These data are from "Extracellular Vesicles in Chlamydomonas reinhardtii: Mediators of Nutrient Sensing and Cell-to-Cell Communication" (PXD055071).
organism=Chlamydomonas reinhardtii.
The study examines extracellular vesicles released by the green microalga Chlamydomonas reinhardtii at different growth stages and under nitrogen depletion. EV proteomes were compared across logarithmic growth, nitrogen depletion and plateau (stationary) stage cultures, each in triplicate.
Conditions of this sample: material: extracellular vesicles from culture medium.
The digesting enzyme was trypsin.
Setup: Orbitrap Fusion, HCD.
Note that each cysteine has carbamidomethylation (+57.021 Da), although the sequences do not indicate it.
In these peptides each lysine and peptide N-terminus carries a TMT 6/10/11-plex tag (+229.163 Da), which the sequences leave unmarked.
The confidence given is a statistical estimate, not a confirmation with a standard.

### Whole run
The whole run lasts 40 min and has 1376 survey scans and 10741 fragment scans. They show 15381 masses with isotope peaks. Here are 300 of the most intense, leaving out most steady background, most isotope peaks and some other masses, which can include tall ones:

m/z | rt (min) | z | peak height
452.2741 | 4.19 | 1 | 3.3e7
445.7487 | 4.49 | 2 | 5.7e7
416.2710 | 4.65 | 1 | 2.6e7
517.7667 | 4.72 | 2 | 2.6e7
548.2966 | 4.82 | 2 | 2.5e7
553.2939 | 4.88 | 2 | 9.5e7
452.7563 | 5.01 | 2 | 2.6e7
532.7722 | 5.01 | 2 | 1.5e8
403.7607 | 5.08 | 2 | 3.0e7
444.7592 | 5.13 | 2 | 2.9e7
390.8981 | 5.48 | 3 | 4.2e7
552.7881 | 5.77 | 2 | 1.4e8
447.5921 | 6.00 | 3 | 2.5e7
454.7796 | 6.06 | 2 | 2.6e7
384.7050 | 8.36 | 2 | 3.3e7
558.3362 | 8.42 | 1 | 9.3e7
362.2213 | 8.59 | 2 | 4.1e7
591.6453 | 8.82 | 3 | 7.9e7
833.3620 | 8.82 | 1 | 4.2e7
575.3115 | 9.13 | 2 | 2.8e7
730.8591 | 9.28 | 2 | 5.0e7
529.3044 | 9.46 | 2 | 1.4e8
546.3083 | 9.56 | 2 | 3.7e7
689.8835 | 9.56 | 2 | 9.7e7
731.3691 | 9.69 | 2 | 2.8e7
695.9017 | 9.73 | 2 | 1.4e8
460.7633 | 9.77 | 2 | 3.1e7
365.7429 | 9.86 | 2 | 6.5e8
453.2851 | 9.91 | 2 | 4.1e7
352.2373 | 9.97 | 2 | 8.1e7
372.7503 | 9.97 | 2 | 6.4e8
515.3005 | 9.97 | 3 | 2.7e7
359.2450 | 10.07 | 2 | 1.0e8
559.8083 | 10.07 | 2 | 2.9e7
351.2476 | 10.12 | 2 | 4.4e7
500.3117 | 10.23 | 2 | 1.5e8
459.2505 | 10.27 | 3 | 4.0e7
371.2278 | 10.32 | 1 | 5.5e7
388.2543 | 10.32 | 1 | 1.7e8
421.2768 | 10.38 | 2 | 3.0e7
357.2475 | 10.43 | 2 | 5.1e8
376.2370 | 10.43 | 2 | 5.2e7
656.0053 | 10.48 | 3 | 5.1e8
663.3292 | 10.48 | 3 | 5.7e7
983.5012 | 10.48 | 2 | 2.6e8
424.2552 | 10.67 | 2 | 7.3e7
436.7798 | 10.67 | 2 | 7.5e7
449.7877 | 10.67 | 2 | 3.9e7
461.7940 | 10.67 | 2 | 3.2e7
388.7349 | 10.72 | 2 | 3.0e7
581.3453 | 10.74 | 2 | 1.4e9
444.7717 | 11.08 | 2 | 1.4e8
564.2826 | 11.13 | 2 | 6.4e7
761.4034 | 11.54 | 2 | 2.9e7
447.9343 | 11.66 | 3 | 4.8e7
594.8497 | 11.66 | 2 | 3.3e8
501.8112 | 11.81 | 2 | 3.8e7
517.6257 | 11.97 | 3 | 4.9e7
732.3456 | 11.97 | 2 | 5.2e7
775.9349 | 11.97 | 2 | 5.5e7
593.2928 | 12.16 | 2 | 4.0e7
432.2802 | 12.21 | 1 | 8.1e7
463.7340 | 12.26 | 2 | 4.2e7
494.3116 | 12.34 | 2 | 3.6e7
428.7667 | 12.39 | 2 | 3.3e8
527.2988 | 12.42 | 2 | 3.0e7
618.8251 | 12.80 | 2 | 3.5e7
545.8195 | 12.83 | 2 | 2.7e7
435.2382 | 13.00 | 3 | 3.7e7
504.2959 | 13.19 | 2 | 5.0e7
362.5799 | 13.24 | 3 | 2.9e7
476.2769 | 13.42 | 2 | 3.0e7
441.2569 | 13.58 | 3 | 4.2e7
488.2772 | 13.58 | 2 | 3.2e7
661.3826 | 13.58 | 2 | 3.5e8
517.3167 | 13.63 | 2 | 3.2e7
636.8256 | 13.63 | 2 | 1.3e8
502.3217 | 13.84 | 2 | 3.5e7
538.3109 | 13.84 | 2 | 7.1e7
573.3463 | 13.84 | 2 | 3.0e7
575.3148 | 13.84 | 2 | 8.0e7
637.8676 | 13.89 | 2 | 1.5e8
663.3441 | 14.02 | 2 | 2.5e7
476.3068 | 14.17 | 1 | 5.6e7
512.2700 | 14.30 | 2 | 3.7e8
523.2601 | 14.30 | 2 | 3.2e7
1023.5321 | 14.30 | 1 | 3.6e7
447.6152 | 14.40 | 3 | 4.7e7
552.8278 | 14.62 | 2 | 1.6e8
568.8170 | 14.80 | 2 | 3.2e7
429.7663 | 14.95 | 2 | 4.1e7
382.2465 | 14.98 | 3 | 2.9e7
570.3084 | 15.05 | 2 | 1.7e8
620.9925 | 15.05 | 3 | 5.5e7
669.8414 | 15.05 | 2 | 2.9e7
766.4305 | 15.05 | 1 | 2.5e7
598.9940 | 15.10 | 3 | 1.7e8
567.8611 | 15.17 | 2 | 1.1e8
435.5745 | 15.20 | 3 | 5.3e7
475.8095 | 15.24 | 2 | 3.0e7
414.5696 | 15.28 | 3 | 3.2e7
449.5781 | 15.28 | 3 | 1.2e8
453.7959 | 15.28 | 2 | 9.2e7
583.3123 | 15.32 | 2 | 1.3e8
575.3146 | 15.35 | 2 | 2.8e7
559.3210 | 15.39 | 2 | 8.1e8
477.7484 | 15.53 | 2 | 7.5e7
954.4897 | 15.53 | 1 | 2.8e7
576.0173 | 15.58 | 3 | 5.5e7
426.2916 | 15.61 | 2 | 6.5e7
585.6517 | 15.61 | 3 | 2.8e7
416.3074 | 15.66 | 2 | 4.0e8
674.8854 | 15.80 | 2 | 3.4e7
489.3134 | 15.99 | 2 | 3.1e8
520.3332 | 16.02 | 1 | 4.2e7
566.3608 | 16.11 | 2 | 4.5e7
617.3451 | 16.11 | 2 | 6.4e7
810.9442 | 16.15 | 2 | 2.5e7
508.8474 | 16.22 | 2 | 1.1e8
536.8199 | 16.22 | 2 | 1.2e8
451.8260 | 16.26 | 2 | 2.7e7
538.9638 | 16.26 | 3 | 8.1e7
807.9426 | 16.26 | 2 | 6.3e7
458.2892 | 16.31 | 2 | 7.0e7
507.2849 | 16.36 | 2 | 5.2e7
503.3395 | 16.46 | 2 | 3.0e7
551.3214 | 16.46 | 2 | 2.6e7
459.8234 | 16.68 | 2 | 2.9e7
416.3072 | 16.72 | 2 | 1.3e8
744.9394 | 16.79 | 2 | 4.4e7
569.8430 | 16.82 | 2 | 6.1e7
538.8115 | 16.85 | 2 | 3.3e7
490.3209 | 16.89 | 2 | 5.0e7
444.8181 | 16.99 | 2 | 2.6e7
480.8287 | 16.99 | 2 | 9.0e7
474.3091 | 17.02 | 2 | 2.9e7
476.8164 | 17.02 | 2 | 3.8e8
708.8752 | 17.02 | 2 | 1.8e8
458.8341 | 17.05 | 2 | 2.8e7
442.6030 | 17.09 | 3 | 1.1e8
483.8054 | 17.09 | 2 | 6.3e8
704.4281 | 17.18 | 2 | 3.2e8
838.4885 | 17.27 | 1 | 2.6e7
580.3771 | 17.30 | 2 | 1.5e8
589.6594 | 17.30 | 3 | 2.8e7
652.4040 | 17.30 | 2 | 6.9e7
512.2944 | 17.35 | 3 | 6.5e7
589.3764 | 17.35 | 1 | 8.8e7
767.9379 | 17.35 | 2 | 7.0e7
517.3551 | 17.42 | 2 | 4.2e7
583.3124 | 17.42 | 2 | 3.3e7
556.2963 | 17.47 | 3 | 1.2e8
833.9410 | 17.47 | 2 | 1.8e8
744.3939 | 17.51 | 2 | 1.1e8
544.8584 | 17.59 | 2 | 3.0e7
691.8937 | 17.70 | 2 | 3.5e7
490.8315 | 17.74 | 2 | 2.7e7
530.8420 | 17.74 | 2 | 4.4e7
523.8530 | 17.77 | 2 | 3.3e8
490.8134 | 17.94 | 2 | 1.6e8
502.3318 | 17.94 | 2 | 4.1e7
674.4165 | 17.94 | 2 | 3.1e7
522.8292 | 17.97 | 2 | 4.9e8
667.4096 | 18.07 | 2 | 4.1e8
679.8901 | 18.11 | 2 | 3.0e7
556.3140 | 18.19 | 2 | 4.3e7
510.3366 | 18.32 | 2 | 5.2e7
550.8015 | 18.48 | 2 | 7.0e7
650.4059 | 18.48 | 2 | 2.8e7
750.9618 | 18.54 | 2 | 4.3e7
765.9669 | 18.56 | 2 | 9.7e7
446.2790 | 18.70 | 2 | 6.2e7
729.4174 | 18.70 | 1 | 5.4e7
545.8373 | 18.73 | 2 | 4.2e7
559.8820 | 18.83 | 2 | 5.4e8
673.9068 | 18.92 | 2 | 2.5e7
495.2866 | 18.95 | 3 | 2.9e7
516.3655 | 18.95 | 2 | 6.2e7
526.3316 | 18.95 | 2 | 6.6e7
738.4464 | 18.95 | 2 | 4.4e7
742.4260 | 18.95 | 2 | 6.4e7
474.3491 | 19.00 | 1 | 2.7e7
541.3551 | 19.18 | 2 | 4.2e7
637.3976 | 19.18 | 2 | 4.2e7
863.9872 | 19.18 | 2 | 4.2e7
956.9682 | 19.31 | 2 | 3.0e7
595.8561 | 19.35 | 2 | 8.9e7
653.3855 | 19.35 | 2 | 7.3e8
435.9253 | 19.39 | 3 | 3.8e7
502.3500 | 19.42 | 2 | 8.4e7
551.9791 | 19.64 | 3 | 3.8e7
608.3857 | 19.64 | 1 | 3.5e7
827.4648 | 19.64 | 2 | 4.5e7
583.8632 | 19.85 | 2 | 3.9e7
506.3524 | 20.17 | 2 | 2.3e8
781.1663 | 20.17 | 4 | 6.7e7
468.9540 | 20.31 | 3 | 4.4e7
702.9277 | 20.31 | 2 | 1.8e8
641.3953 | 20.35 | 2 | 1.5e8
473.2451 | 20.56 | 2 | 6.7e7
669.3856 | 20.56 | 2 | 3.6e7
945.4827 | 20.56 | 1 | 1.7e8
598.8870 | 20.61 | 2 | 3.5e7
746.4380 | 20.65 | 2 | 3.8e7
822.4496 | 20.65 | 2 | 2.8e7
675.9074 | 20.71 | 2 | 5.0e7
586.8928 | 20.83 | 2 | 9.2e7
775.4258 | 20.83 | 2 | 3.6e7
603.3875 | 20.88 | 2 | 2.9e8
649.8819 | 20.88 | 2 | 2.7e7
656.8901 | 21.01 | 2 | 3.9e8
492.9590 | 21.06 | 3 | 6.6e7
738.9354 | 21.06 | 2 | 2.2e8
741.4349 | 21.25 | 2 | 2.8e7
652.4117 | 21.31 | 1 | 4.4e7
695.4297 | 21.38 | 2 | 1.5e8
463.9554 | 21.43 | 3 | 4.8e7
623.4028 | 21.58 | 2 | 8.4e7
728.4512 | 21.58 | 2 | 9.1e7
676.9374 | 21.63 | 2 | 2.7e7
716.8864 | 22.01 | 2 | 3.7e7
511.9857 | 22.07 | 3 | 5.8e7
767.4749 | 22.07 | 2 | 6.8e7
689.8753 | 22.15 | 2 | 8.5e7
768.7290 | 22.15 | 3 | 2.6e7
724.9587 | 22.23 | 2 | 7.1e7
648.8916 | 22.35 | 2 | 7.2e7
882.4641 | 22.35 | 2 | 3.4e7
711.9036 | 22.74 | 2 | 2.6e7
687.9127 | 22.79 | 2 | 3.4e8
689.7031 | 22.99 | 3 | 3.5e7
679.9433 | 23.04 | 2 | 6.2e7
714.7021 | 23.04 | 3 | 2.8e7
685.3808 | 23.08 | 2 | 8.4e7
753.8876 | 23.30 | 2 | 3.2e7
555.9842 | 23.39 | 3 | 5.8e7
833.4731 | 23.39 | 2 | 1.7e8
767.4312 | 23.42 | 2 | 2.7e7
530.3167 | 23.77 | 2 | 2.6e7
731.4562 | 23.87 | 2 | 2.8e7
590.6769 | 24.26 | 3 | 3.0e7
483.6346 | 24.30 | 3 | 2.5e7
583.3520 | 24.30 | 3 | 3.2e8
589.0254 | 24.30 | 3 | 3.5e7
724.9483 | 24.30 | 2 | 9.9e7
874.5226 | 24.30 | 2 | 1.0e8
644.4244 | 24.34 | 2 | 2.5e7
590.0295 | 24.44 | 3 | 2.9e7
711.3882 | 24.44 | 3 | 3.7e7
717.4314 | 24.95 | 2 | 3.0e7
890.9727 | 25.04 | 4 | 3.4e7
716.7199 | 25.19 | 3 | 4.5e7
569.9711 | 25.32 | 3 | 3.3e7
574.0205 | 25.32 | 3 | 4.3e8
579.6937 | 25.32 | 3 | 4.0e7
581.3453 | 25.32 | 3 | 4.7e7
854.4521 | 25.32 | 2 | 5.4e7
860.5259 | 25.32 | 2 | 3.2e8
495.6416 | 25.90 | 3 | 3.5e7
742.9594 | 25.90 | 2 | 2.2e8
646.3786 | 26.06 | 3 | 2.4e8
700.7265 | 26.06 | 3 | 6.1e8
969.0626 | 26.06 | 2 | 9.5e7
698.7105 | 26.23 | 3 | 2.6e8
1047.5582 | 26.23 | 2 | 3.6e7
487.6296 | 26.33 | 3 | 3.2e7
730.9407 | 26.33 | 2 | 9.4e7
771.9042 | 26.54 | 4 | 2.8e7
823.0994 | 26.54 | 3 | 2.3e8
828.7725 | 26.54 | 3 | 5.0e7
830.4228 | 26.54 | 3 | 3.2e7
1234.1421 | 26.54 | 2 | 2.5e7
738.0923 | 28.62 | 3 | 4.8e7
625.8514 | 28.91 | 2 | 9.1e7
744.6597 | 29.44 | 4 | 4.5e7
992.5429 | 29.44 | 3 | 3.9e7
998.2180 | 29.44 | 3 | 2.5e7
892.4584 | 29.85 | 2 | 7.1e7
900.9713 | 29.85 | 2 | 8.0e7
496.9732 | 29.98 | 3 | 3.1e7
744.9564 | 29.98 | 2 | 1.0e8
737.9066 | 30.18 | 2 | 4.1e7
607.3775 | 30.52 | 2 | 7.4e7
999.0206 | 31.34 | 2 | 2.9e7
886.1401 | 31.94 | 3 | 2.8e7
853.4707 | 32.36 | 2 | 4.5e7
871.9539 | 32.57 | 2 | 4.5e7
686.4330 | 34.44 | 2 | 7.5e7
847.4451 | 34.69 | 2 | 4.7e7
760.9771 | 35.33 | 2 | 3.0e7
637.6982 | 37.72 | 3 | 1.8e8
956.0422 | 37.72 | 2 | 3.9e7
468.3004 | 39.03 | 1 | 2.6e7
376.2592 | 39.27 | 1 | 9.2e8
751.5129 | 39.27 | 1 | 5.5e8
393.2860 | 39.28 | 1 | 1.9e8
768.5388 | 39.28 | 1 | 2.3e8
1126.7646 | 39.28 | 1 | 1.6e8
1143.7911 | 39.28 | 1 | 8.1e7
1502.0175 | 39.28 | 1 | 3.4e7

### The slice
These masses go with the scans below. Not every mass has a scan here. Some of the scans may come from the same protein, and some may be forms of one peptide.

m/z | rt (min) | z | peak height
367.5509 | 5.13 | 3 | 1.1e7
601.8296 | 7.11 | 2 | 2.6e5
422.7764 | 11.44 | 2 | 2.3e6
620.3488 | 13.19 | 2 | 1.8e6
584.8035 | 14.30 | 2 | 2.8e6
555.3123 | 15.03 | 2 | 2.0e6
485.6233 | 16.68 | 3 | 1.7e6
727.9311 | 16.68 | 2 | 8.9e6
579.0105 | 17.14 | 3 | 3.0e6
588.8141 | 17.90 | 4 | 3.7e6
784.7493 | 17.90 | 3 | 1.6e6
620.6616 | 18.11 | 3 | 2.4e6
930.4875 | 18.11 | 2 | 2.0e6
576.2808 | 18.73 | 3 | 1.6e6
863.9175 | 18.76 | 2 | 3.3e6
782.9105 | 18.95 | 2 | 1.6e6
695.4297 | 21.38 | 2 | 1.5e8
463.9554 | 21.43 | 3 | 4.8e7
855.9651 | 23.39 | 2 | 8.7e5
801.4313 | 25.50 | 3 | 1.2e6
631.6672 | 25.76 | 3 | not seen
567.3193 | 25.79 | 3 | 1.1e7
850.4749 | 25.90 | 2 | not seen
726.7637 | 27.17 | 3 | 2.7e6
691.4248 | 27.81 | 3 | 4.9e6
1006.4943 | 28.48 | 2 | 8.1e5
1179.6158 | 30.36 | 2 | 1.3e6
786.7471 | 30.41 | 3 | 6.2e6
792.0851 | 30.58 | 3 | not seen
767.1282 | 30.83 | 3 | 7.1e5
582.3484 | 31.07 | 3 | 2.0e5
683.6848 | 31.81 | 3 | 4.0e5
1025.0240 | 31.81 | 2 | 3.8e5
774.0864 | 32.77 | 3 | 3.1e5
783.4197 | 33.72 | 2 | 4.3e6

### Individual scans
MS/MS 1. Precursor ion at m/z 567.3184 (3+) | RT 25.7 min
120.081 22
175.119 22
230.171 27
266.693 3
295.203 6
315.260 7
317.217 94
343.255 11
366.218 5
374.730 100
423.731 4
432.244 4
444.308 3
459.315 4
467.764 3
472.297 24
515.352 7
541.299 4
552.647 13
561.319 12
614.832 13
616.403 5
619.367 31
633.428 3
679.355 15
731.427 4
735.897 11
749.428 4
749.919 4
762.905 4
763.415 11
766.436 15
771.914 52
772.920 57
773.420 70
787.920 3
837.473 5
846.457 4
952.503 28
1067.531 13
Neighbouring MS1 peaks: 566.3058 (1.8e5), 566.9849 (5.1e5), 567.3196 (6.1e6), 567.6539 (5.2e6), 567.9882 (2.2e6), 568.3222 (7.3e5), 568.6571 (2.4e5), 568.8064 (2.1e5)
Annotated peaks:
374.730	y4^2+
317.217	y3^2+
619.367	b3
952.503	b6
230.171	whole tag
472.297	b2
175.119	y1
120.081	Imm-F
766.436	b4
679.355	y9^2+
614.832	y8^2+
1067.531	b7
561.319	parent-H2O^3+
763.415	b9^2+
343.255	b1
315.260	a1
515.352	y2-NH3
837.473	b5
366.218	y4-NH3^2+
616.403	y3-NH3
846.457	y5-NH3
541.299	y7^2+
459.315	int(TK)
731.427	y4-NH3
432.244	y5^2+
423.731	y5-NH3^2+
467.764	y6^2+
444.308	a2
266.693	y2^2+
633.428	y3
Ranking:
- LEFFADDTKR (0.99)

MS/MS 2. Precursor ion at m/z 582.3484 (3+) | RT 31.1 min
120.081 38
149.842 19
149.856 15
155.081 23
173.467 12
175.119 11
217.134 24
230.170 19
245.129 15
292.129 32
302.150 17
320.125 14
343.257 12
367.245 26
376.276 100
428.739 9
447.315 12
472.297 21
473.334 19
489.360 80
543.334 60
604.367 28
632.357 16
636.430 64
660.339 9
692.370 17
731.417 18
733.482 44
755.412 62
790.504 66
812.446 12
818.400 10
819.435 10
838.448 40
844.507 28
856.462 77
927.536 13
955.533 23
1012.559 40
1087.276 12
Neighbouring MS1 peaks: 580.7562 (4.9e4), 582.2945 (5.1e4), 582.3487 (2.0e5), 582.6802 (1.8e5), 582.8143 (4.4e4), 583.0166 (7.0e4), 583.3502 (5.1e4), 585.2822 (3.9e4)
Annotated peaks:
376.276	y1
489.360	y2
856.462	b6
790.504	y5
636.430	y3
755.412	b5
543.334	b3
733.482	y4
1012.559	b8
838.448	b6-H2O
120.081	Imm-F
367.245	y4^2+
217.134	int(PF-CO)
955.533	b7
155.081	int(GP)
472.297	b2
230.170	whole tag
302.150	int(GPF)
245.129	int(PF)
927.536	a7
343.257	b1
Ranking:
- LEAPDTVGPFLK (0.99)

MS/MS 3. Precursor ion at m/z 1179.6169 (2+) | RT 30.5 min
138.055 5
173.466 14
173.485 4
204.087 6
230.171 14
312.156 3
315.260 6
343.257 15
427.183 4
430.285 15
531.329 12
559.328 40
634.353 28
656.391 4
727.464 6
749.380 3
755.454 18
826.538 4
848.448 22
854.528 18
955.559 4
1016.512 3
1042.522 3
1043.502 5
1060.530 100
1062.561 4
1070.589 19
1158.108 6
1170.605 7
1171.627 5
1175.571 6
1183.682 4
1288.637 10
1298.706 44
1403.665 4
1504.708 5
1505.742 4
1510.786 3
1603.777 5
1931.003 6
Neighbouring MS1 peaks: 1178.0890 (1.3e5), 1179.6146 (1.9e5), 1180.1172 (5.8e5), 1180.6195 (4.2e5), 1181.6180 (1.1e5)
Annotated peaks:
1060.530	y10
1298.706	b10
559.328	b3
634.353	y6
848.448	y8
1070.589	b8
854.528	b6
755.454	b5
430.285	b2
343.257	b1
230.171	whole tag
531.329	a3
1288.637	y12
1170.605	parent-H2O^2+
315.260	a1
1175.571	y11
1043.502	y10-NH3
1504.708	y14
1603.777	y15
656.391	b4
1183.682	b9
1403.665	y13
955.559	b7
427.183	int(DPDV)
312.156	int(PDV)
1042.522	y10-H2O
749.380	y7
1510.786	b12
Ranking:
- LSEPVVTDLDPDVDLTTGSR (0.99)

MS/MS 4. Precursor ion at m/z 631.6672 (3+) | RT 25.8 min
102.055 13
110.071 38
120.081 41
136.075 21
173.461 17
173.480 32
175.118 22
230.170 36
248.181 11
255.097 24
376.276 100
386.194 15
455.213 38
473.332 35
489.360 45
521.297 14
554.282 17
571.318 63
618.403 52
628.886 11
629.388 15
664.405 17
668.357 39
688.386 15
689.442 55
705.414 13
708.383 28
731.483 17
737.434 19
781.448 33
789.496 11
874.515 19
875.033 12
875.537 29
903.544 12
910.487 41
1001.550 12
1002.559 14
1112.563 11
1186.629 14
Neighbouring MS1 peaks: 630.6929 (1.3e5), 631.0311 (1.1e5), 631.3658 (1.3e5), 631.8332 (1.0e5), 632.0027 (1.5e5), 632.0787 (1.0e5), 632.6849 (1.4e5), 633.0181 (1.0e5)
Annotated peaks:
571.318	y5
120.081	Imm-F
910.487	b6
668.357	b4
110.071	Imm-H
230.170	whole tag
781.448	b5
708.383	y6
175.118	y1
136.075	Imm-Y
554.282	y5-NH3
521.297	b3
102.055	Imm-E
1112.563	y9
Ranking:
- GYAFIEFQHPEVAR (0.99)

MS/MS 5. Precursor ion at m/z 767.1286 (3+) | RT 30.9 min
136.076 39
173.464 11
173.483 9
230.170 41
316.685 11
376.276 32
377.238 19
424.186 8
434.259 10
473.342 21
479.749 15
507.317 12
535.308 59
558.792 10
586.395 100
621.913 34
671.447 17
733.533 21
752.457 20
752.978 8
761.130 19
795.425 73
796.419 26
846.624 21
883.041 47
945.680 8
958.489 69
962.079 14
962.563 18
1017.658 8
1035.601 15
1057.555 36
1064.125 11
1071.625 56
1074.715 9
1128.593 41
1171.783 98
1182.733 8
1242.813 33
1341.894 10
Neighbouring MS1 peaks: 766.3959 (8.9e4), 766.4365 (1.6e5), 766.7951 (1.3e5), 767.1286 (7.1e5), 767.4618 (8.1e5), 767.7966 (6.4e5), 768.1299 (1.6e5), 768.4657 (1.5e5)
Annotated peaks:
586.395	y6^2+
1171.783	y6
795.425	b5
958.489	b6
535.308	b3
883.041	y11^2+
1128.593	b8
230.170	whole tag
136.076	Imm-Y
1057.555	b7
621.913	y7^2+
1242.813	y7
376.276	y1
473.342	y4^2+
733.533	y2
846.624	y3
377.238	b1
761.130	parent-H2O^3+
962.563	b13^2+
671.447	y8^2+
962.079	y13^2+
507.317	a3
1341.894	y8
434.259	b2
945.680	y4
424.186	int(PYY)
752.978	y9^2+
Ranking:
- FGTPYYVAPEVLKK (0.99)

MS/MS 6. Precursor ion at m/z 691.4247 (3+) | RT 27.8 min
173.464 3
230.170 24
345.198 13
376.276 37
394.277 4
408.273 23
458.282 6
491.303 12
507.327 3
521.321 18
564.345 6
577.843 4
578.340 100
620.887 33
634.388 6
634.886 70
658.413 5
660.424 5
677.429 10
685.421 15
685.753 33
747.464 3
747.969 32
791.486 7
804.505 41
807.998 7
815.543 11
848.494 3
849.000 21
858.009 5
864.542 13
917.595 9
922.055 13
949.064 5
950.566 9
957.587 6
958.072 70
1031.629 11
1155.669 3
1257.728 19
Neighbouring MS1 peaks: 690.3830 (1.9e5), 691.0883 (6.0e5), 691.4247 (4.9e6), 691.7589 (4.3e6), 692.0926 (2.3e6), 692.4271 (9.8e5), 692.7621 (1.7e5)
Annotated peaks:
578.340	y3
634.886	b7^2+
804.505	y5
376.276	y1
685.753	parent-NH3^3+
747.969	b9^2+
230.170	whole tag
408.273	b3^2+
849.000	b11^2+
1257.728	y9
521.321	b5^2+
685.421	parent-H2O^3+
864.542	y11^2+
345.198	b1
491.303	y2
815.543	b3
1031.629	y7
917.595	y6
791.486	b10^2+
807.998	y10^2+
458.282	b2
1155.669	b6
Ranking:
- DLKPENILLSDK (0.99)

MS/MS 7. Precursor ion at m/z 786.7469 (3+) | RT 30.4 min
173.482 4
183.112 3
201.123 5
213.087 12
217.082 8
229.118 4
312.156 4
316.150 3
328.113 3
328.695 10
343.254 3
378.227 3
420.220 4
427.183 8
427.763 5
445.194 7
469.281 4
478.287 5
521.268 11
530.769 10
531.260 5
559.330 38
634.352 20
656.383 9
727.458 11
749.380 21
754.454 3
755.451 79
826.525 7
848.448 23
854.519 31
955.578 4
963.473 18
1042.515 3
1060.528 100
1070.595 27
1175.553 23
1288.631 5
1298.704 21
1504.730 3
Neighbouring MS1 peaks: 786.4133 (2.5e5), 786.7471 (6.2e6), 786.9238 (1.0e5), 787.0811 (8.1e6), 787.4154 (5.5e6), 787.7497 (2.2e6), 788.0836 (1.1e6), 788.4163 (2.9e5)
Same neutral mass as scan 3, in a different charge state and at about the same time. Shared peaks include that scan's b8, b10, y6, y7, y8, y10, y11 and y12.
Annotated peaks:
1060.528	y10
755.451	b5
559.330	b3
854.519	b6
1070.595	b8
1175.553	y11
848.448	y8
749.380	y7
1298.704	b10
634.352	y6
963.473	y9
213.087	int(DP)
521.268	y5
727.458	a5
530.769	y10^2+
656.383	b4
427.183	int(DPDV)
217.082	int(SE)
445.194	int(TDLD)
826.525	a6
201.123	int(VT)
1288.631	y12
229.118	int(DL)
312.156	int(PDV)
420.220	y4
183.112	int(VT-H2O)
1042.515	y10-H2O
343.254	b1
328.113	int(DPD)
316.150	int(VTD)
Ranking:
- LSEPVVTDLDPDVDLTTGSR (0.99)

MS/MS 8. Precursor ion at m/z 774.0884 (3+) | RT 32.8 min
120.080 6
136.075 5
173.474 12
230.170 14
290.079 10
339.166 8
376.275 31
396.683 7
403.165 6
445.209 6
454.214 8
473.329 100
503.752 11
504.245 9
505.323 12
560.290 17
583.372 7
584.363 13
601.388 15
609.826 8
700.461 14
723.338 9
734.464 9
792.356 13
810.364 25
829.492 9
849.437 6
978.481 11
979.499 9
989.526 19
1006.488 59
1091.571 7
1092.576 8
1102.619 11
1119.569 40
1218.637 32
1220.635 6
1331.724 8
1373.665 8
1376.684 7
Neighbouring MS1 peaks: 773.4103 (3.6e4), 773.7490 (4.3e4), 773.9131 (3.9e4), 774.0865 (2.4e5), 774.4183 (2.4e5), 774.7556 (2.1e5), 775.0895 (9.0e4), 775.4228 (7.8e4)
Annotated peaks:
473.329	y2
1006.488	b7
1119.569	b8
1218.637	b9
376.275	y1
810.364	b5
989.526	y6
601.388	y3
700.461	y4
230.170	whole tag
792.356	b5-H2O
584.363	y3-NH3
1102.619	y7
290.079	int(CE)
723.338	b4
829.492	y5
1331.724	b10
1092.576	a8 isotope
1091.571	a8
403.165	int(ICE)
120.080	Imm-F
Ranking:
- GFCESPVLVICEVQPK (0.99)

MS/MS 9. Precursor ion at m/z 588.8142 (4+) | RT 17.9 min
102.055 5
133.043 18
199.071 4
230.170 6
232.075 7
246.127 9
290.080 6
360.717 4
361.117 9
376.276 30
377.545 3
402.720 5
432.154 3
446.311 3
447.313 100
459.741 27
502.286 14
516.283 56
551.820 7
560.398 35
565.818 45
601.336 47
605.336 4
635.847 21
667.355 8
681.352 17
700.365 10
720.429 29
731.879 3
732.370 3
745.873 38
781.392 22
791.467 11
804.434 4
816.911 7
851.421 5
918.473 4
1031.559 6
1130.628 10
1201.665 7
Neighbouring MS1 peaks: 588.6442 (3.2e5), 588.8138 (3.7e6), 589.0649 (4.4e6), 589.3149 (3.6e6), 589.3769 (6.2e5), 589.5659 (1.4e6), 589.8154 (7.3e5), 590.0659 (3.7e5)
Annotated peaks:
447.313	y2
516.283	b7^2+
601.336	b9^2+
565.818	b8^2+
745.873	b11^2+
560.398	y3
376.276	y1
720.429	y4
459.741	b6^2+
781.392	b12^2+
133.043	Imm-C(cam)
681.352	b10^2+
791.467	y5
1130.628	b8
361.117	int(ACE)
816.911	b13^2+
232.075	int(AC)
1201.665	b9
1031.559	b7
290.080	int(CE)
230.170	whole tag
402.720	b5^2+
102.055	Imm-E
605.336	b3
918.473	b6
804.434	b5
360.717	y4^2+
432.154	int(ACEA)
377.545	b8^3+
Ranking:
- HTHAQNLVACEAACIAK (0.99)

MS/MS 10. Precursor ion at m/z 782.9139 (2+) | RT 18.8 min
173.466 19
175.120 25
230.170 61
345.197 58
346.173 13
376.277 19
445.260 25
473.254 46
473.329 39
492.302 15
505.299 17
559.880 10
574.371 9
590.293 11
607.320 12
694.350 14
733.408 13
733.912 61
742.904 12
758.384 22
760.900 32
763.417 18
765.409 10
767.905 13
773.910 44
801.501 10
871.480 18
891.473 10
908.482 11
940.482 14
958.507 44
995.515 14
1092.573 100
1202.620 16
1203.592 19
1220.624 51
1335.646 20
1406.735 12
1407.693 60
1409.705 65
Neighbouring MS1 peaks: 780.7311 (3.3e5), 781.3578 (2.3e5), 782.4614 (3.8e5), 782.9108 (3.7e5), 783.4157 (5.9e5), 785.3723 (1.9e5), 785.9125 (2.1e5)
Annotated peaks:
1092.573	y10
230.170	whole tag
345.197	b1
1220.624	y11
473.254	b2
773.910	parent-H2O^2+
958.507	b7
445.260	a2
175.120	y1
758.384	b5
1203.592	y11-NH3
871.480	b6
1202.620	b9
694.350	y6
995.515	y9
940.482	b7-H2O
346.173	y3-NH3
607.320	y5
590.293	y5-NH3
908.482	y8
Ranking:
- DQPSTLSPFTSR (0.99)

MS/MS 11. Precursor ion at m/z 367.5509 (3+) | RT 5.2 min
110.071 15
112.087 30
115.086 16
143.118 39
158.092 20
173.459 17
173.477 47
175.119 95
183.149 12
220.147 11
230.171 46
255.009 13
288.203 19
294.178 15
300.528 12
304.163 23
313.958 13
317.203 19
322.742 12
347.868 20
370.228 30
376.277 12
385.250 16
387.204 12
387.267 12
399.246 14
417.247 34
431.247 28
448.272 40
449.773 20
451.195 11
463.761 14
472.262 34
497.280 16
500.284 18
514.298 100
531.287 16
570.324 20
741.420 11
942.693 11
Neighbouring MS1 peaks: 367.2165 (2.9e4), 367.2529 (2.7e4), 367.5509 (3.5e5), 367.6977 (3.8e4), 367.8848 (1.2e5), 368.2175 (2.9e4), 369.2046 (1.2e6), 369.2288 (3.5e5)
Annotated peaks:
514.298	y4
175.119	y1
230.171	whole tag
417.247	y3
112.087	Imm-R-NH3
431.247	b2
304.163	y2
570.324	b3-NH3
158.092	y1-NH3
317.203	b1
294.178	b3^2+
399.246	b5^2+
Ranking:
- SNRPLER (0.99)

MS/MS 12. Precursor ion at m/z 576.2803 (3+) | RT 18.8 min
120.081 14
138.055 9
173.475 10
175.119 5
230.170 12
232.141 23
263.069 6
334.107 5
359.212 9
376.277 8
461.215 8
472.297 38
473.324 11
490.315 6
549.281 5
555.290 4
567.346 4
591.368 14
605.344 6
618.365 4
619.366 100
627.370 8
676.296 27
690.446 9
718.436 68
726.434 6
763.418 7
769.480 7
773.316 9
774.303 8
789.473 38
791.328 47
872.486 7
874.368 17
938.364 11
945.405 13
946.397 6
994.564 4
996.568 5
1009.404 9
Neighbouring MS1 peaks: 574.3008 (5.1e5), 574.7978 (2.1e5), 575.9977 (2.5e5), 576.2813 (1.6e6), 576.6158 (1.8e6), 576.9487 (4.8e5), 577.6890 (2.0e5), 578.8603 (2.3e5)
Annotated peaks:
619.366	b3
718.436	b4
791.328	y7
789.473	b5
472.297	b2
676.296	y6
232.141	y2
874.368	y8-CH4SO
591.368	a3
120.081	Imm-F
945.405	y9-CH4SO
230.170	whole tag
938.364	y8
773.316	y7-H2O
359.212	b1
1009.404	y9
461.215	y4
774.303	y7-NH3
263.069	int(M[Oxidation]D)
175.119	y1
334.107	int(AM[Oxidation]D)
Ranking:
- ELFVAM[Oxidation]DTNNDGR (0.99)

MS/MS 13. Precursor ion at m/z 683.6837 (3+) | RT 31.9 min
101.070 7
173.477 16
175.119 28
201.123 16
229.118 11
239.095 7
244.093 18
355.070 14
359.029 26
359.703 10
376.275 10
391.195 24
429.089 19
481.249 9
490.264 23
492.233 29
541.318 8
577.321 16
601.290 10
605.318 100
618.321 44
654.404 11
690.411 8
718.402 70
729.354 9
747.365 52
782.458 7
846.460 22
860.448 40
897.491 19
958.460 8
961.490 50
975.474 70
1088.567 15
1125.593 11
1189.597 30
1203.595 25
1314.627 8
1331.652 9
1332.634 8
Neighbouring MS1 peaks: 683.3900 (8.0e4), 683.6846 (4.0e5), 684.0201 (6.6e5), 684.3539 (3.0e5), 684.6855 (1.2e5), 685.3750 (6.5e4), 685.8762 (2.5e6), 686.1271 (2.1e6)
Annotated peaks:
605.318	b3
718.402	b4
975.474	y8
747.365	y6
961.490	b6
618.321	y5
860.448	y7
1189.597	b8
492.233	b2
175.119	y1
1203.595	y10
391.195	y3
490.264	y4
846.460	b5
897.491	b6-CH4SO
244.093	int(QD)
201.123	int(VT)
577.321	a3
1088.567	y9
654.404	b4-CH4SO
229.118	int(DL)
601.290	y5-NH3
729.354	y6-H2O
1331.652	y11
690.411	a4
1314.627	y11-NH3
541.318	b3-CH4SO
101.070	Imm-Q
782.458	b5-CH4SO
Ranking:
- DM[Oxidation]LLQDLDLEQVTDR (0.99)

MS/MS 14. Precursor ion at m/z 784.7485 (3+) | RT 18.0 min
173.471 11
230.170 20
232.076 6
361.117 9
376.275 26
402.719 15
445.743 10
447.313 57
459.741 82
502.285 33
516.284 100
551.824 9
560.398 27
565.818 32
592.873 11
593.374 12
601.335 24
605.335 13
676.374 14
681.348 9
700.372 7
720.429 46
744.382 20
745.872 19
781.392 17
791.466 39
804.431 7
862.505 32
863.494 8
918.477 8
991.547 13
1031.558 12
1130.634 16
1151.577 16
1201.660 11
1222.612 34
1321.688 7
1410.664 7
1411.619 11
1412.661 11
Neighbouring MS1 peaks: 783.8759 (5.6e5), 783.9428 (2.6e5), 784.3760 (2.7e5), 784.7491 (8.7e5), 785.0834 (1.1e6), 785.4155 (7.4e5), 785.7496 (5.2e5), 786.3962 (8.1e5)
The same neutral mass as scan 9, in a different charge state and at about the same time. Shared peaks include scan 9's b10^2+, b11^2+, b12^2+, y1, y2, y3, y4 and y5.
Annotated peaks:
516.284	b7^2+
459.741	b6^2+
447.313	y2
720.429	y4
791.466	y5
1222.612	y9
565.818	b8^2+
862.505	y6
560.398	y3
376.275	y1
601.335	b9^2+
230.170	whole tag
745.872	b11^2+
781.392	b12^2+
1130.634	b8
1151.577	y8
402.719	b5^2+
676.374	b4
991.547	y7
605.335	b3
1031.558	b7
1201.660	b9
681.348	b10^2+
361.117	int(ACE)
918.477	b6
804.431	b5
1321.688	y10
232.076	int(AC)
Ranking:
- HTHAQNLVACEAACIAK (0.99)

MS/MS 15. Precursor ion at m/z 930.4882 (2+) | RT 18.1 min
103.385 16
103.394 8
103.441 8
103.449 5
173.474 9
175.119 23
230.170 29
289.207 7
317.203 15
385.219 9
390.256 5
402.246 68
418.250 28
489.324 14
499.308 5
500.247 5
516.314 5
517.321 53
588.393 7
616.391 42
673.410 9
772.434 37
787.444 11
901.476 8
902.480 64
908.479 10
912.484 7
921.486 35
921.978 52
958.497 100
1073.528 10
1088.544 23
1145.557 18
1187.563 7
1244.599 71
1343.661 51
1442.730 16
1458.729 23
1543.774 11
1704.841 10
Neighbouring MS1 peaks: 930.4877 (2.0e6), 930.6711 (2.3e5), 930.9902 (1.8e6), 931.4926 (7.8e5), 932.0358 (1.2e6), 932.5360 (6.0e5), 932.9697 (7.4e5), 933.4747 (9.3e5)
Annotated peaks:
958.497	y9
1244.599	y12
402.246	y3
902.480	b7
517.321	b3
921.978	parent-NH3^2+
1343.661	y13
616.391	b4
772.434	y7
921.486	parent-H2O^2+
230.170	whole tag
418.250	b2
1458.729	b13
1088.544	b9
175.119	y1
1145.557	b10
1442.730	y14
317.203	b1
489.324	a3
787.444	b6
1543.774	y15
1073.528	y10
385.219	y3-NH3
673.410	b5
901.476	y8
1187.563	y11
289.207	a1
588.393	a4
499.308	b3-H2O
390.256	a2
500.247	y4-NH3
Ranking:
- STVVGNDGEGVVDNIR (0.99)

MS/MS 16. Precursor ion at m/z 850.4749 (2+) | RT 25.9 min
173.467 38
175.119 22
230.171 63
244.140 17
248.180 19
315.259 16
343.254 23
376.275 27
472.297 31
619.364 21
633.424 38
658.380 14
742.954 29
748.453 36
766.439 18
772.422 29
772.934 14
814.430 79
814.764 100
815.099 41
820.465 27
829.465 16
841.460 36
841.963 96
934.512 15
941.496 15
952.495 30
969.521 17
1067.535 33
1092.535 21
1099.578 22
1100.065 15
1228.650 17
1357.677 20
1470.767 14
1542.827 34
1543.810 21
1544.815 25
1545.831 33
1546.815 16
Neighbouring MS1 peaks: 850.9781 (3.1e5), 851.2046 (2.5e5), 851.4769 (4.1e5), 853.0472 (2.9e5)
Same neutral mass as scan 1, in a different charge state and at about the same time. Recurring here: that scan's b1, b2, b3, b4, b6, b7, y1 and y3.
Annotated peaks:
841.963	parent-NH3^2+
230.171	whole tag
633.424	y3
748.453	y4
841.460	parent-H2O^2+
1067.535	b7
472.297	b2
952.495	b6
343.254	b1
175.119	y1
619.364	b3
1357.677	y9
766.439	b4
1228.650	y8
315.259	a1
934.512	y6
Ranking:
- LEFFADDTKR (0.99)

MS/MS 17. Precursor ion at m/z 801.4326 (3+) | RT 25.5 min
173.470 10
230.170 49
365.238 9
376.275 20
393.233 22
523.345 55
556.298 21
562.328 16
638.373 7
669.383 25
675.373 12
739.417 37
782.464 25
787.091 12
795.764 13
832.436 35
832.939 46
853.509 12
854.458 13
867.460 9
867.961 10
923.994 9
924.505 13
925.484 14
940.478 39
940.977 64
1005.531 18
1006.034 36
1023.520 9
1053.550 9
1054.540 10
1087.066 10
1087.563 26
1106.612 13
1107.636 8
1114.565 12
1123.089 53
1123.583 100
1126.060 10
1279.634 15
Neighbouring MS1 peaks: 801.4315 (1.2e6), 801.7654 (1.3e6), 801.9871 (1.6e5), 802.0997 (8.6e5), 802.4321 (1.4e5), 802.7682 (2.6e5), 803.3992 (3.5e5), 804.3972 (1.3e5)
Annotated peaks:
940.977	b14^2+ isotope
523.345	y2
230.170	whole tag
832.939	b12^2+ isotope
940.478	b14^2+
739.417	y4
1006.034	y15^2+ isotope
832.436	b12^2+
669.383	b3
782.464	b4
393.233	b1
556.298	b2
376.275	y1
1005.531	y15^2+
562.328	b7^2+
1279.634	y9
925.484	y6
795.764	parent-NH3^3+
854.458	y5
1106.612	b7-NH3
853.509	b5
675.373	b9^2+
867.961	y13^2+ isotope
1053.550	y7
923.994	y14^2+
867.460	y13^2+
365.238	a1
638.373	y3
Ranking:
- YYLLANRPEQADTDFK (0.99)

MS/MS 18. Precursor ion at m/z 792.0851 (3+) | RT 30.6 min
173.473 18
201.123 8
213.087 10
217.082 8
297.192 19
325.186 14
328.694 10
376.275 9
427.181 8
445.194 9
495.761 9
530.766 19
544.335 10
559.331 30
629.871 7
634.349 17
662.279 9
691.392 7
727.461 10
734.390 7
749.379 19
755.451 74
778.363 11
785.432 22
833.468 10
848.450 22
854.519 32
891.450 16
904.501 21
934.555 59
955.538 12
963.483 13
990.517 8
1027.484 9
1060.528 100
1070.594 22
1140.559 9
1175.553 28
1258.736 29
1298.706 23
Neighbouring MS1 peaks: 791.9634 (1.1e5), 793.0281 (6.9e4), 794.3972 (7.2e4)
Annotated peaks:
785.432	y6
955.538	y8
544.335	b4
990.517	b8
691.392	b5
Ranking:
- GTGVFGNQAQETGIPVEVWR (0.90)

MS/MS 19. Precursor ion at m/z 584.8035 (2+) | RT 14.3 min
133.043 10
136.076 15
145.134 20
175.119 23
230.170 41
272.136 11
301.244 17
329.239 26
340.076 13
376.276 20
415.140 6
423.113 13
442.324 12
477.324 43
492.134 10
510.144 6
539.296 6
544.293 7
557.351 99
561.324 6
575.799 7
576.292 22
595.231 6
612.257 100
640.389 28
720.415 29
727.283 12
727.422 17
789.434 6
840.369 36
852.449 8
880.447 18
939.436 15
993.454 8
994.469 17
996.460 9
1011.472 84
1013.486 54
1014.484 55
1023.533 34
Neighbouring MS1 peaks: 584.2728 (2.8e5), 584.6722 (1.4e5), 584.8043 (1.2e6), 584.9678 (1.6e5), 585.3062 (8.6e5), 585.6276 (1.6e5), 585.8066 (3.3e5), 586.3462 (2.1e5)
Annotated peaks:
612.257	y4
557.351	b3
230.170	whole tag
840.369	y6
720.415	b4
329.239	b1
175.119	y1
576.292	parent-NH3^2+
880.447	b5
301.244	a1
136.076	Imm-Y
727.283	y5
442.324	b2
272.136	y2-NH3
133.043	Imm-C(cam)
852.449	a5
575.799	parent-H2O^2+
595.231	y4-NH3
Ranking:
- VLDYCNR (0.99)

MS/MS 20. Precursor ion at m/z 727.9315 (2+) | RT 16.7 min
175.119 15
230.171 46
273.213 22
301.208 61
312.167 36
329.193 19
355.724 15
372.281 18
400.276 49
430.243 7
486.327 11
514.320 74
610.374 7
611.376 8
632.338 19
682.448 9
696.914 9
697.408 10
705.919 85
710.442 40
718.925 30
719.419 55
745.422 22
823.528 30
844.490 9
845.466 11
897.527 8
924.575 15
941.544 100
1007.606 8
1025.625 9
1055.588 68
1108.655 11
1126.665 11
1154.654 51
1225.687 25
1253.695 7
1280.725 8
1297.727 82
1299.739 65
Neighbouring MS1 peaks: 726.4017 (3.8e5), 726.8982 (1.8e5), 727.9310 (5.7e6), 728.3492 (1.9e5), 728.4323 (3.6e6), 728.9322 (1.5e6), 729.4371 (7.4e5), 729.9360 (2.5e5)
Annotated peaks:
941.544	y9
514.320	b3
1055.588	y10
301.208	b1
719.419	parent-NH3^2+
1154.654	y11
400.276	b2
230.171	whole tag
710.442	b5
312.167	y3-NH3
718.925	parent-H2O^2+
823.528	b6
745.422	y7
273.213	a1
329.193	y3
632.338	y6
372.281	a2
175.119	y1
924.575	b7
1108.655	b9-H2O
486.327	a3
1126.665	b9
1025.625	b8
844.490	y8
682.448	a5
611.376	b4
1007.606	b8-H2O
430.243	y4
Ranking:
- AVNPVITTTPGR (0.99)

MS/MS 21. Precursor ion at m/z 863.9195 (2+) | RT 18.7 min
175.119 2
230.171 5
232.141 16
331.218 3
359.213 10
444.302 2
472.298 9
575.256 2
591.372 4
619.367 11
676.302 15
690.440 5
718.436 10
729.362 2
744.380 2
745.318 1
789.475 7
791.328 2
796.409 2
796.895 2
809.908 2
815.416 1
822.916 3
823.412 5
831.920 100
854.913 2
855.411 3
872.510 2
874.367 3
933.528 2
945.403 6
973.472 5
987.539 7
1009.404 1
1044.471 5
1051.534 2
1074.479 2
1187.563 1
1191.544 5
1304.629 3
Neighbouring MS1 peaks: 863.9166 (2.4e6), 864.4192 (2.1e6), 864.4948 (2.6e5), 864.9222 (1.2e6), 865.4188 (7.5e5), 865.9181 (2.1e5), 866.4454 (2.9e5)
Same neutral mass as scan 12, in a different charge state and at about the same time. The peaks in common include scan 12's b3, b4, b5, y1, y2, y6, y7 and y9.
Annotated peaks:
831.920	parent-CH4SO^2+
232.141	y2
676.302	y6
619.367	b3
359.213	b1
718.436	b4
472.298	b2
789.475	b5
987.539	b7-CH4SO
945.403	y9-CH4SO
230.171	whole tag
690.440	a4
1191.544	y11-CH4SO
1044.471	y10-CH4SO
591.372	a3
331.218	a1
1304.629	y12-CH4SO
855.411	parent-NH3^2+
874.367	y8-CH4SO
444.302	a2
854.913	parent-H2O^2+
791.328	y7
575.256	y5
1051.534	b7
175.119	y1
872.510	b6-CH4SO
1009.404	y9
Ranking:
- ELFVAM[Oxidation]DTNNDGR (0.99)

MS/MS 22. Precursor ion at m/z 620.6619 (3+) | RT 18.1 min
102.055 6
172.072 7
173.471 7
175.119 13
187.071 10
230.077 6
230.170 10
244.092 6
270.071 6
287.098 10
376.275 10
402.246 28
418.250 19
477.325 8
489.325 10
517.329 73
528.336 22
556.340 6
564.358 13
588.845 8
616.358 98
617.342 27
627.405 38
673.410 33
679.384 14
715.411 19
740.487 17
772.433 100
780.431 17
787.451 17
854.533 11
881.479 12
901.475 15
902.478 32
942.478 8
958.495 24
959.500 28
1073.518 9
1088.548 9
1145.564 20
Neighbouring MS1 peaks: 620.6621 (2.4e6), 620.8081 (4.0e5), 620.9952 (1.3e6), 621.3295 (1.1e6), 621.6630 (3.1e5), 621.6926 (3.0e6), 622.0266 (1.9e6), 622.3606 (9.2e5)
Same neutral mass as scan 15, in a different charge state and at about the same time. The peaks in common include scan 15's b9, b10, y1, y3, y7, y8, y9 and y10.
Annotated peaks:
772.433	y7
673.410	b5
902.478	b7
402.246	y3
959.500	b8
958.495	y9
1145.564	b10
715.411	y6
418.250	b2
787.451	b6
901.475	y8
175.119	y1
489.325	a3
230.170	whole tag
287.098	int(GND)
187.071	int(GE)
1088.548	b9
1073.518	y10
942.478	b8-NH3
172.072	int(GN)
244.092	int(GEG)
230.077	int(ND)
102.055	Imm-E
Ranking:
- STVVGNDGEGVVDNIR (0.99)

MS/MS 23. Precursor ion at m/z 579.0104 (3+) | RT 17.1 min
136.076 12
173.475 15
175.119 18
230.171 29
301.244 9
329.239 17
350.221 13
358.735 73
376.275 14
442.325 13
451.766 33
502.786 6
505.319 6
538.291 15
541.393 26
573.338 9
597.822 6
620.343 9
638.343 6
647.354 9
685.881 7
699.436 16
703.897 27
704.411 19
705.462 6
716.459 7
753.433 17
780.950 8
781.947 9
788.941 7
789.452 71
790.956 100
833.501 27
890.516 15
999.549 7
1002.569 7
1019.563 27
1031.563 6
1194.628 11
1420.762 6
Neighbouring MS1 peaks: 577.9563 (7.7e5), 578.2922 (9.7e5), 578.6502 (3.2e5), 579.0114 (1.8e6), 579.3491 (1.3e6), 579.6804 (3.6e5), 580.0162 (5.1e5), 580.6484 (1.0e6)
Annotated peaks:
358.735	y4^2+
451.766	y6^2+
230.171	whole tag
1019.563	b7
703.897	y10^2+
833.501	b5
541.393	b3
175.119	y1
329.239	b1
699.436	y4-NH3
890.516	b6
350.221	y4-NH3^2+
442.325	b2
136.076	Imm-Y
1194.628	y8
301.244	a1
573.338	parent-NH3^3+
647.354	y9^2+
780.950	b10^2+
716.459	y4
1031.563	y7
638.343	y9-H2O^2+
597.822	y8^2+
Ranking:
- VIVYEGEPSKR (0.99)

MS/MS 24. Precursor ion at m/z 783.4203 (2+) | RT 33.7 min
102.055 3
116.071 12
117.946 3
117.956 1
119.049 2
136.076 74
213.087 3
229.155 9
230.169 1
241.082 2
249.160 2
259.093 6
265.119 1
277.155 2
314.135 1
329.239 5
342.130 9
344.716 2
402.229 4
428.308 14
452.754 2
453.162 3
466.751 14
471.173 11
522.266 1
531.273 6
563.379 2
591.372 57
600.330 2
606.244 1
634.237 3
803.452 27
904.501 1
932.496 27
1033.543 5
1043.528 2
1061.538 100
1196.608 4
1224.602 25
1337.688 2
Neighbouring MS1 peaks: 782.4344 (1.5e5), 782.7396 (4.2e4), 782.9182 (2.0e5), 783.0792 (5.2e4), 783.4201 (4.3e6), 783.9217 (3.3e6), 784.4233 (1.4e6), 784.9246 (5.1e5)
Annotated peaks:
1061.538	b7
136.076	Imm-Y
591.372	b3
803.452	b5
932.496	b6
1224.602	b8
428.308	b2
116.071	y1
471.173	int(PDEE)
342.130	int(PDE)
229.155	y2
259.093	int(EE)
329.239	b1
1033.543	a7
1196.608	a8
213.087	int(PD)
634.237	int(PDEEY)
102.055	Imm-E
249.160	int(YL-CO)
277.155	int(YL)
1043.528	b7-H2O
1337.688	b9
563.379	a3
241.082	int(EE-H2O)
230.169	whole tag
904.501	a6
Ranking:
- VVYPDEEYLLP (0.99)

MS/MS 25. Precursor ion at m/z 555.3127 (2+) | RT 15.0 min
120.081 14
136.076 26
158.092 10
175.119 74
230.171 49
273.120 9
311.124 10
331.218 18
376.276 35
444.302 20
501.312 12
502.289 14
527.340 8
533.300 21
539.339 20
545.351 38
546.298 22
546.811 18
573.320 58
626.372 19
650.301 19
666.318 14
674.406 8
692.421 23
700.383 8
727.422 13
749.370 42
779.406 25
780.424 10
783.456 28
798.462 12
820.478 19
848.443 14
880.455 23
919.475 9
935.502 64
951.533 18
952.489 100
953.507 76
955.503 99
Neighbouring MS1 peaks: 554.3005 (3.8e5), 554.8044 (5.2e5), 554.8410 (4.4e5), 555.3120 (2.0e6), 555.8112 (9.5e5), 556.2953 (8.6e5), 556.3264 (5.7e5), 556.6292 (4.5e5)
Annotated peaks:
175.119	y1
935.502	b6
230.171	whole tag
545.351	b3
779.406	y6
692.421	b4
444.302	b2
820.478	b5
331.218	b1
666.318	y5
120.081	Imm-F
158.092	y1-NH3
273.120	y2-NH3
674.406	b4-H2O
527.340	b3-H2O
Ranking:
- TITFQDR (0.99)

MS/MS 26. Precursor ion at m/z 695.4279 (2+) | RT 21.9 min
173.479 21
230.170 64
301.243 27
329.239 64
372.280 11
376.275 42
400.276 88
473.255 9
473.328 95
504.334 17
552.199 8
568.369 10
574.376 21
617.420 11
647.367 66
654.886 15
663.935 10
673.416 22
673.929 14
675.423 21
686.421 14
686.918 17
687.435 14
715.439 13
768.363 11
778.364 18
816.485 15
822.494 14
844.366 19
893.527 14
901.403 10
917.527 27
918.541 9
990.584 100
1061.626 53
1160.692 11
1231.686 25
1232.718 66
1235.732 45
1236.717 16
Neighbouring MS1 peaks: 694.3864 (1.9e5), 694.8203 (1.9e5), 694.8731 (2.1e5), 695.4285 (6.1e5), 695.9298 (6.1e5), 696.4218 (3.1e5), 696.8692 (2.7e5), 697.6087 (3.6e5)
Annotated peaks:
990.584	y7
473.328	y2
400.276	b2
230.170	whole tag
329.239	b1
1061.626	y8
376.275	y1
917.527	b7
301.243	a1
574.376	y3
675.423	y4
686.918	parent-NH3^2+
816.485	b6
686.421	parent-H2O^2+
822.494	y5
687.435	a5
893.527	y6
715.439	b5
372.280	a2
568.369	b4
Ranking:
- VAPAFTTPK (0.99)

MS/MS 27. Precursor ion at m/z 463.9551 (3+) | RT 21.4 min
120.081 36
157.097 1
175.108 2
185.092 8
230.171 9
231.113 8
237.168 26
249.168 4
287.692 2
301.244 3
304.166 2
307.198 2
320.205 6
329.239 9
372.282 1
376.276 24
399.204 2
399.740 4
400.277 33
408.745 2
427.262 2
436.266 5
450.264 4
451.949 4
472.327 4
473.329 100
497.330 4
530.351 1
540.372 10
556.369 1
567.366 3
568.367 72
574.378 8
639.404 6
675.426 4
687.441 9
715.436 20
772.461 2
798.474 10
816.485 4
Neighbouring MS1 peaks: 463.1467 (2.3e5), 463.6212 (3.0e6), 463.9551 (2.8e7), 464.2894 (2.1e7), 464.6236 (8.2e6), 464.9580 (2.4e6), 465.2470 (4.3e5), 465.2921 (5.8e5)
The same neutral mass as scan 26, at another charge. Shared peaks include that scan's b2, b4, b5, b6, y1, y2, y3 and y4.
Annotated peaks:
473.329	y2
568.367	b4
120.081	Imm-F
400.277	b2
237.168	y2^2+
376.276	y1
715.436	b5
540.372	a4
798.474	b6-H2O
329.239	b1
230.171	whole tag
687.441	a5
574.378	y3
675.426	y4
497.330	b3
816.485	b6
301.244	a1
287.692	y3^2+
372.282	a2
556.369	y3-H2O
Ranking:
- VAPAFTTPK (0.99)

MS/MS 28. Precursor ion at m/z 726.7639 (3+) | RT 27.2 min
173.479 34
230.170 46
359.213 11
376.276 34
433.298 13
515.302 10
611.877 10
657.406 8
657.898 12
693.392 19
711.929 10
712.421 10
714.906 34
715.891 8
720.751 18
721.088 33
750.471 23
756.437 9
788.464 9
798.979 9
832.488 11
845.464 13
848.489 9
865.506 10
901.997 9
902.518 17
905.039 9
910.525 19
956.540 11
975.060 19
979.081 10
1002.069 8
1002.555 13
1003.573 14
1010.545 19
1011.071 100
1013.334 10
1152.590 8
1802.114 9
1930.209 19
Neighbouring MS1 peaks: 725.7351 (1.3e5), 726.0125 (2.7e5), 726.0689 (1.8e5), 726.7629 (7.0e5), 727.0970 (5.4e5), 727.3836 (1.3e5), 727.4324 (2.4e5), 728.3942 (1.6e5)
Annotated peaks:
230.170	whole tag
714.906	b9^2+
376.276	y1
721.088	parent-NH3^3+
750.471	y4
910.525	y12^2+
720.751	parent-H2O^3+
845.464	b11^2+
956.540	b7
832.488	y10^2+
359.213	b1
711.929	y8^2+
865.506	y5
515.302	b3
611.877	y6^2+
901.997	b12^2+
756.437	b5
657.406	b8^2+
Ranking:
- EGVLQAEKDFNLK (0.99)

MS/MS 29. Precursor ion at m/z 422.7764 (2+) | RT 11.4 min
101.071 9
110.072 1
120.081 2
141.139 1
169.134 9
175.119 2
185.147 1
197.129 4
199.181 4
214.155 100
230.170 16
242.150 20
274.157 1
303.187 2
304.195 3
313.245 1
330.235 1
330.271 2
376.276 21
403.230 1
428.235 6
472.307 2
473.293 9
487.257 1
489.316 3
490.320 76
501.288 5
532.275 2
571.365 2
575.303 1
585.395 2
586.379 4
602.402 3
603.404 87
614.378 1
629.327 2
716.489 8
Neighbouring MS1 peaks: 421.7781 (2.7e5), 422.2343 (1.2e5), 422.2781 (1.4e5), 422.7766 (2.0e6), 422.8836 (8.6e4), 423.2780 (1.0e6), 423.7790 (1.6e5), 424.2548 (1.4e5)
Annotated peaks: -
Ranking: none found

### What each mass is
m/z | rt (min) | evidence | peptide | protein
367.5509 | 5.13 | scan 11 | SNRPLER | Plectin/eS10 N-terminal domain-containing protein (A8J4Q3)
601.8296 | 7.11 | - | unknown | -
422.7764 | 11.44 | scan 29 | unknown | -
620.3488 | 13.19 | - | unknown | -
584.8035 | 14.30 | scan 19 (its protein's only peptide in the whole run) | VLDYCNR | Eukaryotic translation initiation factor 3 subunit C (A0A2K3DTD5) (rests on one peptide)
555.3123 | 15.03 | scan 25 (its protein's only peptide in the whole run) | TITFQDR | Protein kinase domain-containing protein (A0A2K3DVW7) (rests on one peptide)
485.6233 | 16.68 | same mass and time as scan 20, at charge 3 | AVNPVITTTPGR | Pherophorin domain-containing protein (A0A2K3CQ34)
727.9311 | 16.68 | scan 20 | AVNPVITTTPGR | Pherophorin domain-containing protein (A0A2K3CQ34)
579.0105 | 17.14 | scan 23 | VIVYEGEPSKR | Uncharacterized protein (A0A2K3DFI2)
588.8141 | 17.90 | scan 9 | HTHAQNLVACEAACIAK | Apple domain-containing protein (A0A2K3DER4)
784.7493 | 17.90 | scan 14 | HTHAQNLVACEAACIAK | Apple domain-containing protein (A0A2K3DER4)
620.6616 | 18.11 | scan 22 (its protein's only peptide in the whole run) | STVVGNDGEGVVDNIR | Fe2OG dioxygenase domain-containing protein (A0A2K3E0V9) (rests on one peptide)
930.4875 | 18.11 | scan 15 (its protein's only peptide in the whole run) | STVVGNDGEGVVDNIR | Fe2OG dioxygenase domain-containing protein (A0A2K3E0V9) (rests on one peptide)
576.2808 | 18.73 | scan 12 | ELFVAM[Oxidation]DTNNDGR | Calcium-dependent protein kinase (A8HSJ3)
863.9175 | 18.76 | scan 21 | ELFVAM[Oxidation]DTNNDGR | Calcium-dependent protein kinase (A8HSJ3)
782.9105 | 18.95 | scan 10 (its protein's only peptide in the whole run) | DQPSTLSPFTSR | Pherophorin domain-containing protein (A0A2K3E0K4) (rests on one peptide)
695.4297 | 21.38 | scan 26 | VAPAFTTPK | Pherophorin domain-containing protein (A0A2K3CQ34)
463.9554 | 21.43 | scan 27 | VAPAFTTPK | Pherophorin domain-containing protein (A0A2K3CQ34)
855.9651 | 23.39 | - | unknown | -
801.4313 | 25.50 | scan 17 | YYLLANRPEQADTDFK | methionine--tRNA ligase (A0A2K3E124)
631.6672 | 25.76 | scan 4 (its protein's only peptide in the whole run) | GYAFIEFQHPEVAR | Uncharacterized protein (A8J450) (rests on one peptide)
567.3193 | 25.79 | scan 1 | LEFFADDTKR | Pherophorin domain-containing protein (A0A2K3CQ34)
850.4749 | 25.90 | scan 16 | LEFFADDTKR | Pherophorin domain-containing protein (A0A2K3CQ34)
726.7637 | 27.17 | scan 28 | EGVLQAEKDFNLK | Plectin/eS10 N-terminal domain-containing protein (A8J4Q3)
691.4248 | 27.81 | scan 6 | DLKPENILLSDK | Calcium-dependent protein kinase (A8HSJ3)
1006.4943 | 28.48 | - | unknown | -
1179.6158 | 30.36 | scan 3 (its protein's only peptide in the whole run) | LSEPVVTDLDPDVDLTTGSR | Pherophorin domain-containing protein (A0A2K3D8W9) (rests on one peptide)
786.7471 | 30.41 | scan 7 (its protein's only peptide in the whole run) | LSEPVVTDLDPDVDLTTGSR | Pherophorin domain-containing protein (A0A2K3D8W9) (rests on one peptide)
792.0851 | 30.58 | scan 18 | GTGVFGNQAQETGIPVEVWR | methionine--tRNA ligase (A0A2K3E124)
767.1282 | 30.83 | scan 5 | FGTPYYVAPEVLKK | Calcium-dependent protein kinase (A8HSJ3)
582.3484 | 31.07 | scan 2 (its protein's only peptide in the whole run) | LEAPDTVGPFLK | PhoD-like phosphatase domain-containing protein (A0A2K3E031) (rests on one peptide)
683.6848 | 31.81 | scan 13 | DM[Oxidation]LLQDLDLEQVTDR | Uncharacterized protein (A0A2K3DFI2)
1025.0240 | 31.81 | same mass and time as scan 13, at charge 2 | DM[Oxidation]LLQDLDLEQVTDR | Uncharacterized protein (A0A2K3DFI2)
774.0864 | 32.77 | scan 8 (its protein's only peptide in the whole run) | GFCESPVLVICEVQPK | Uncharacterized protein (A8J8V5) (rests on one peptide)
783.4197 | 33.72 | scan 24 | VVYPDEEYLLP | Apple domain-containing protein (A0A2K3DER4)

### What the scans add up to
- Scans 1, 16, 20, 26 and 27: 3 peptides of Pherophorin domain-containing protein (CHLRE_17g717850v5, A0A2K3CQ34). These scans cover residues 110-118, 460-471 and 503-512 of its 603 residues.
- Scans 5, 6, 12 and 21: 3 peptides of Calcium-dependent protein kinase (CHLRE_13g571700v5, A8HSJ3). These scans cover residues 190-201, 228-241 and 374-386 of its 504 residues.
- Scans 9, 14 and 24: 2 peptides of Apple domain-containing protein (CHLRE_09g397660v5, A0A2K3DER4). These scans cover residues 223-239 and 275-285 of its 295 residues.
- Scans 11 and 28: 2 peptides of Plectin/eS10 N-terminal domain-containing protein (CHLRE_09g411100v5, A8J4Q3). These scans cover residues 18-30 and 95-101 of its 173 residues.
- Scans 13 and 23: 2 peptides of Uncharacterized protein (CHLRE_09g409350v5, A0A2K3DFI2). These scans cover residues 208-222 and 550-560 of its 618 residues.
- Scans 17 and 18: 2 peptides of methionine--tRNA ligase (CHLRE_02g087950v5, A0A2K3E124). These scans cover residues 535-570 of its 976 residues.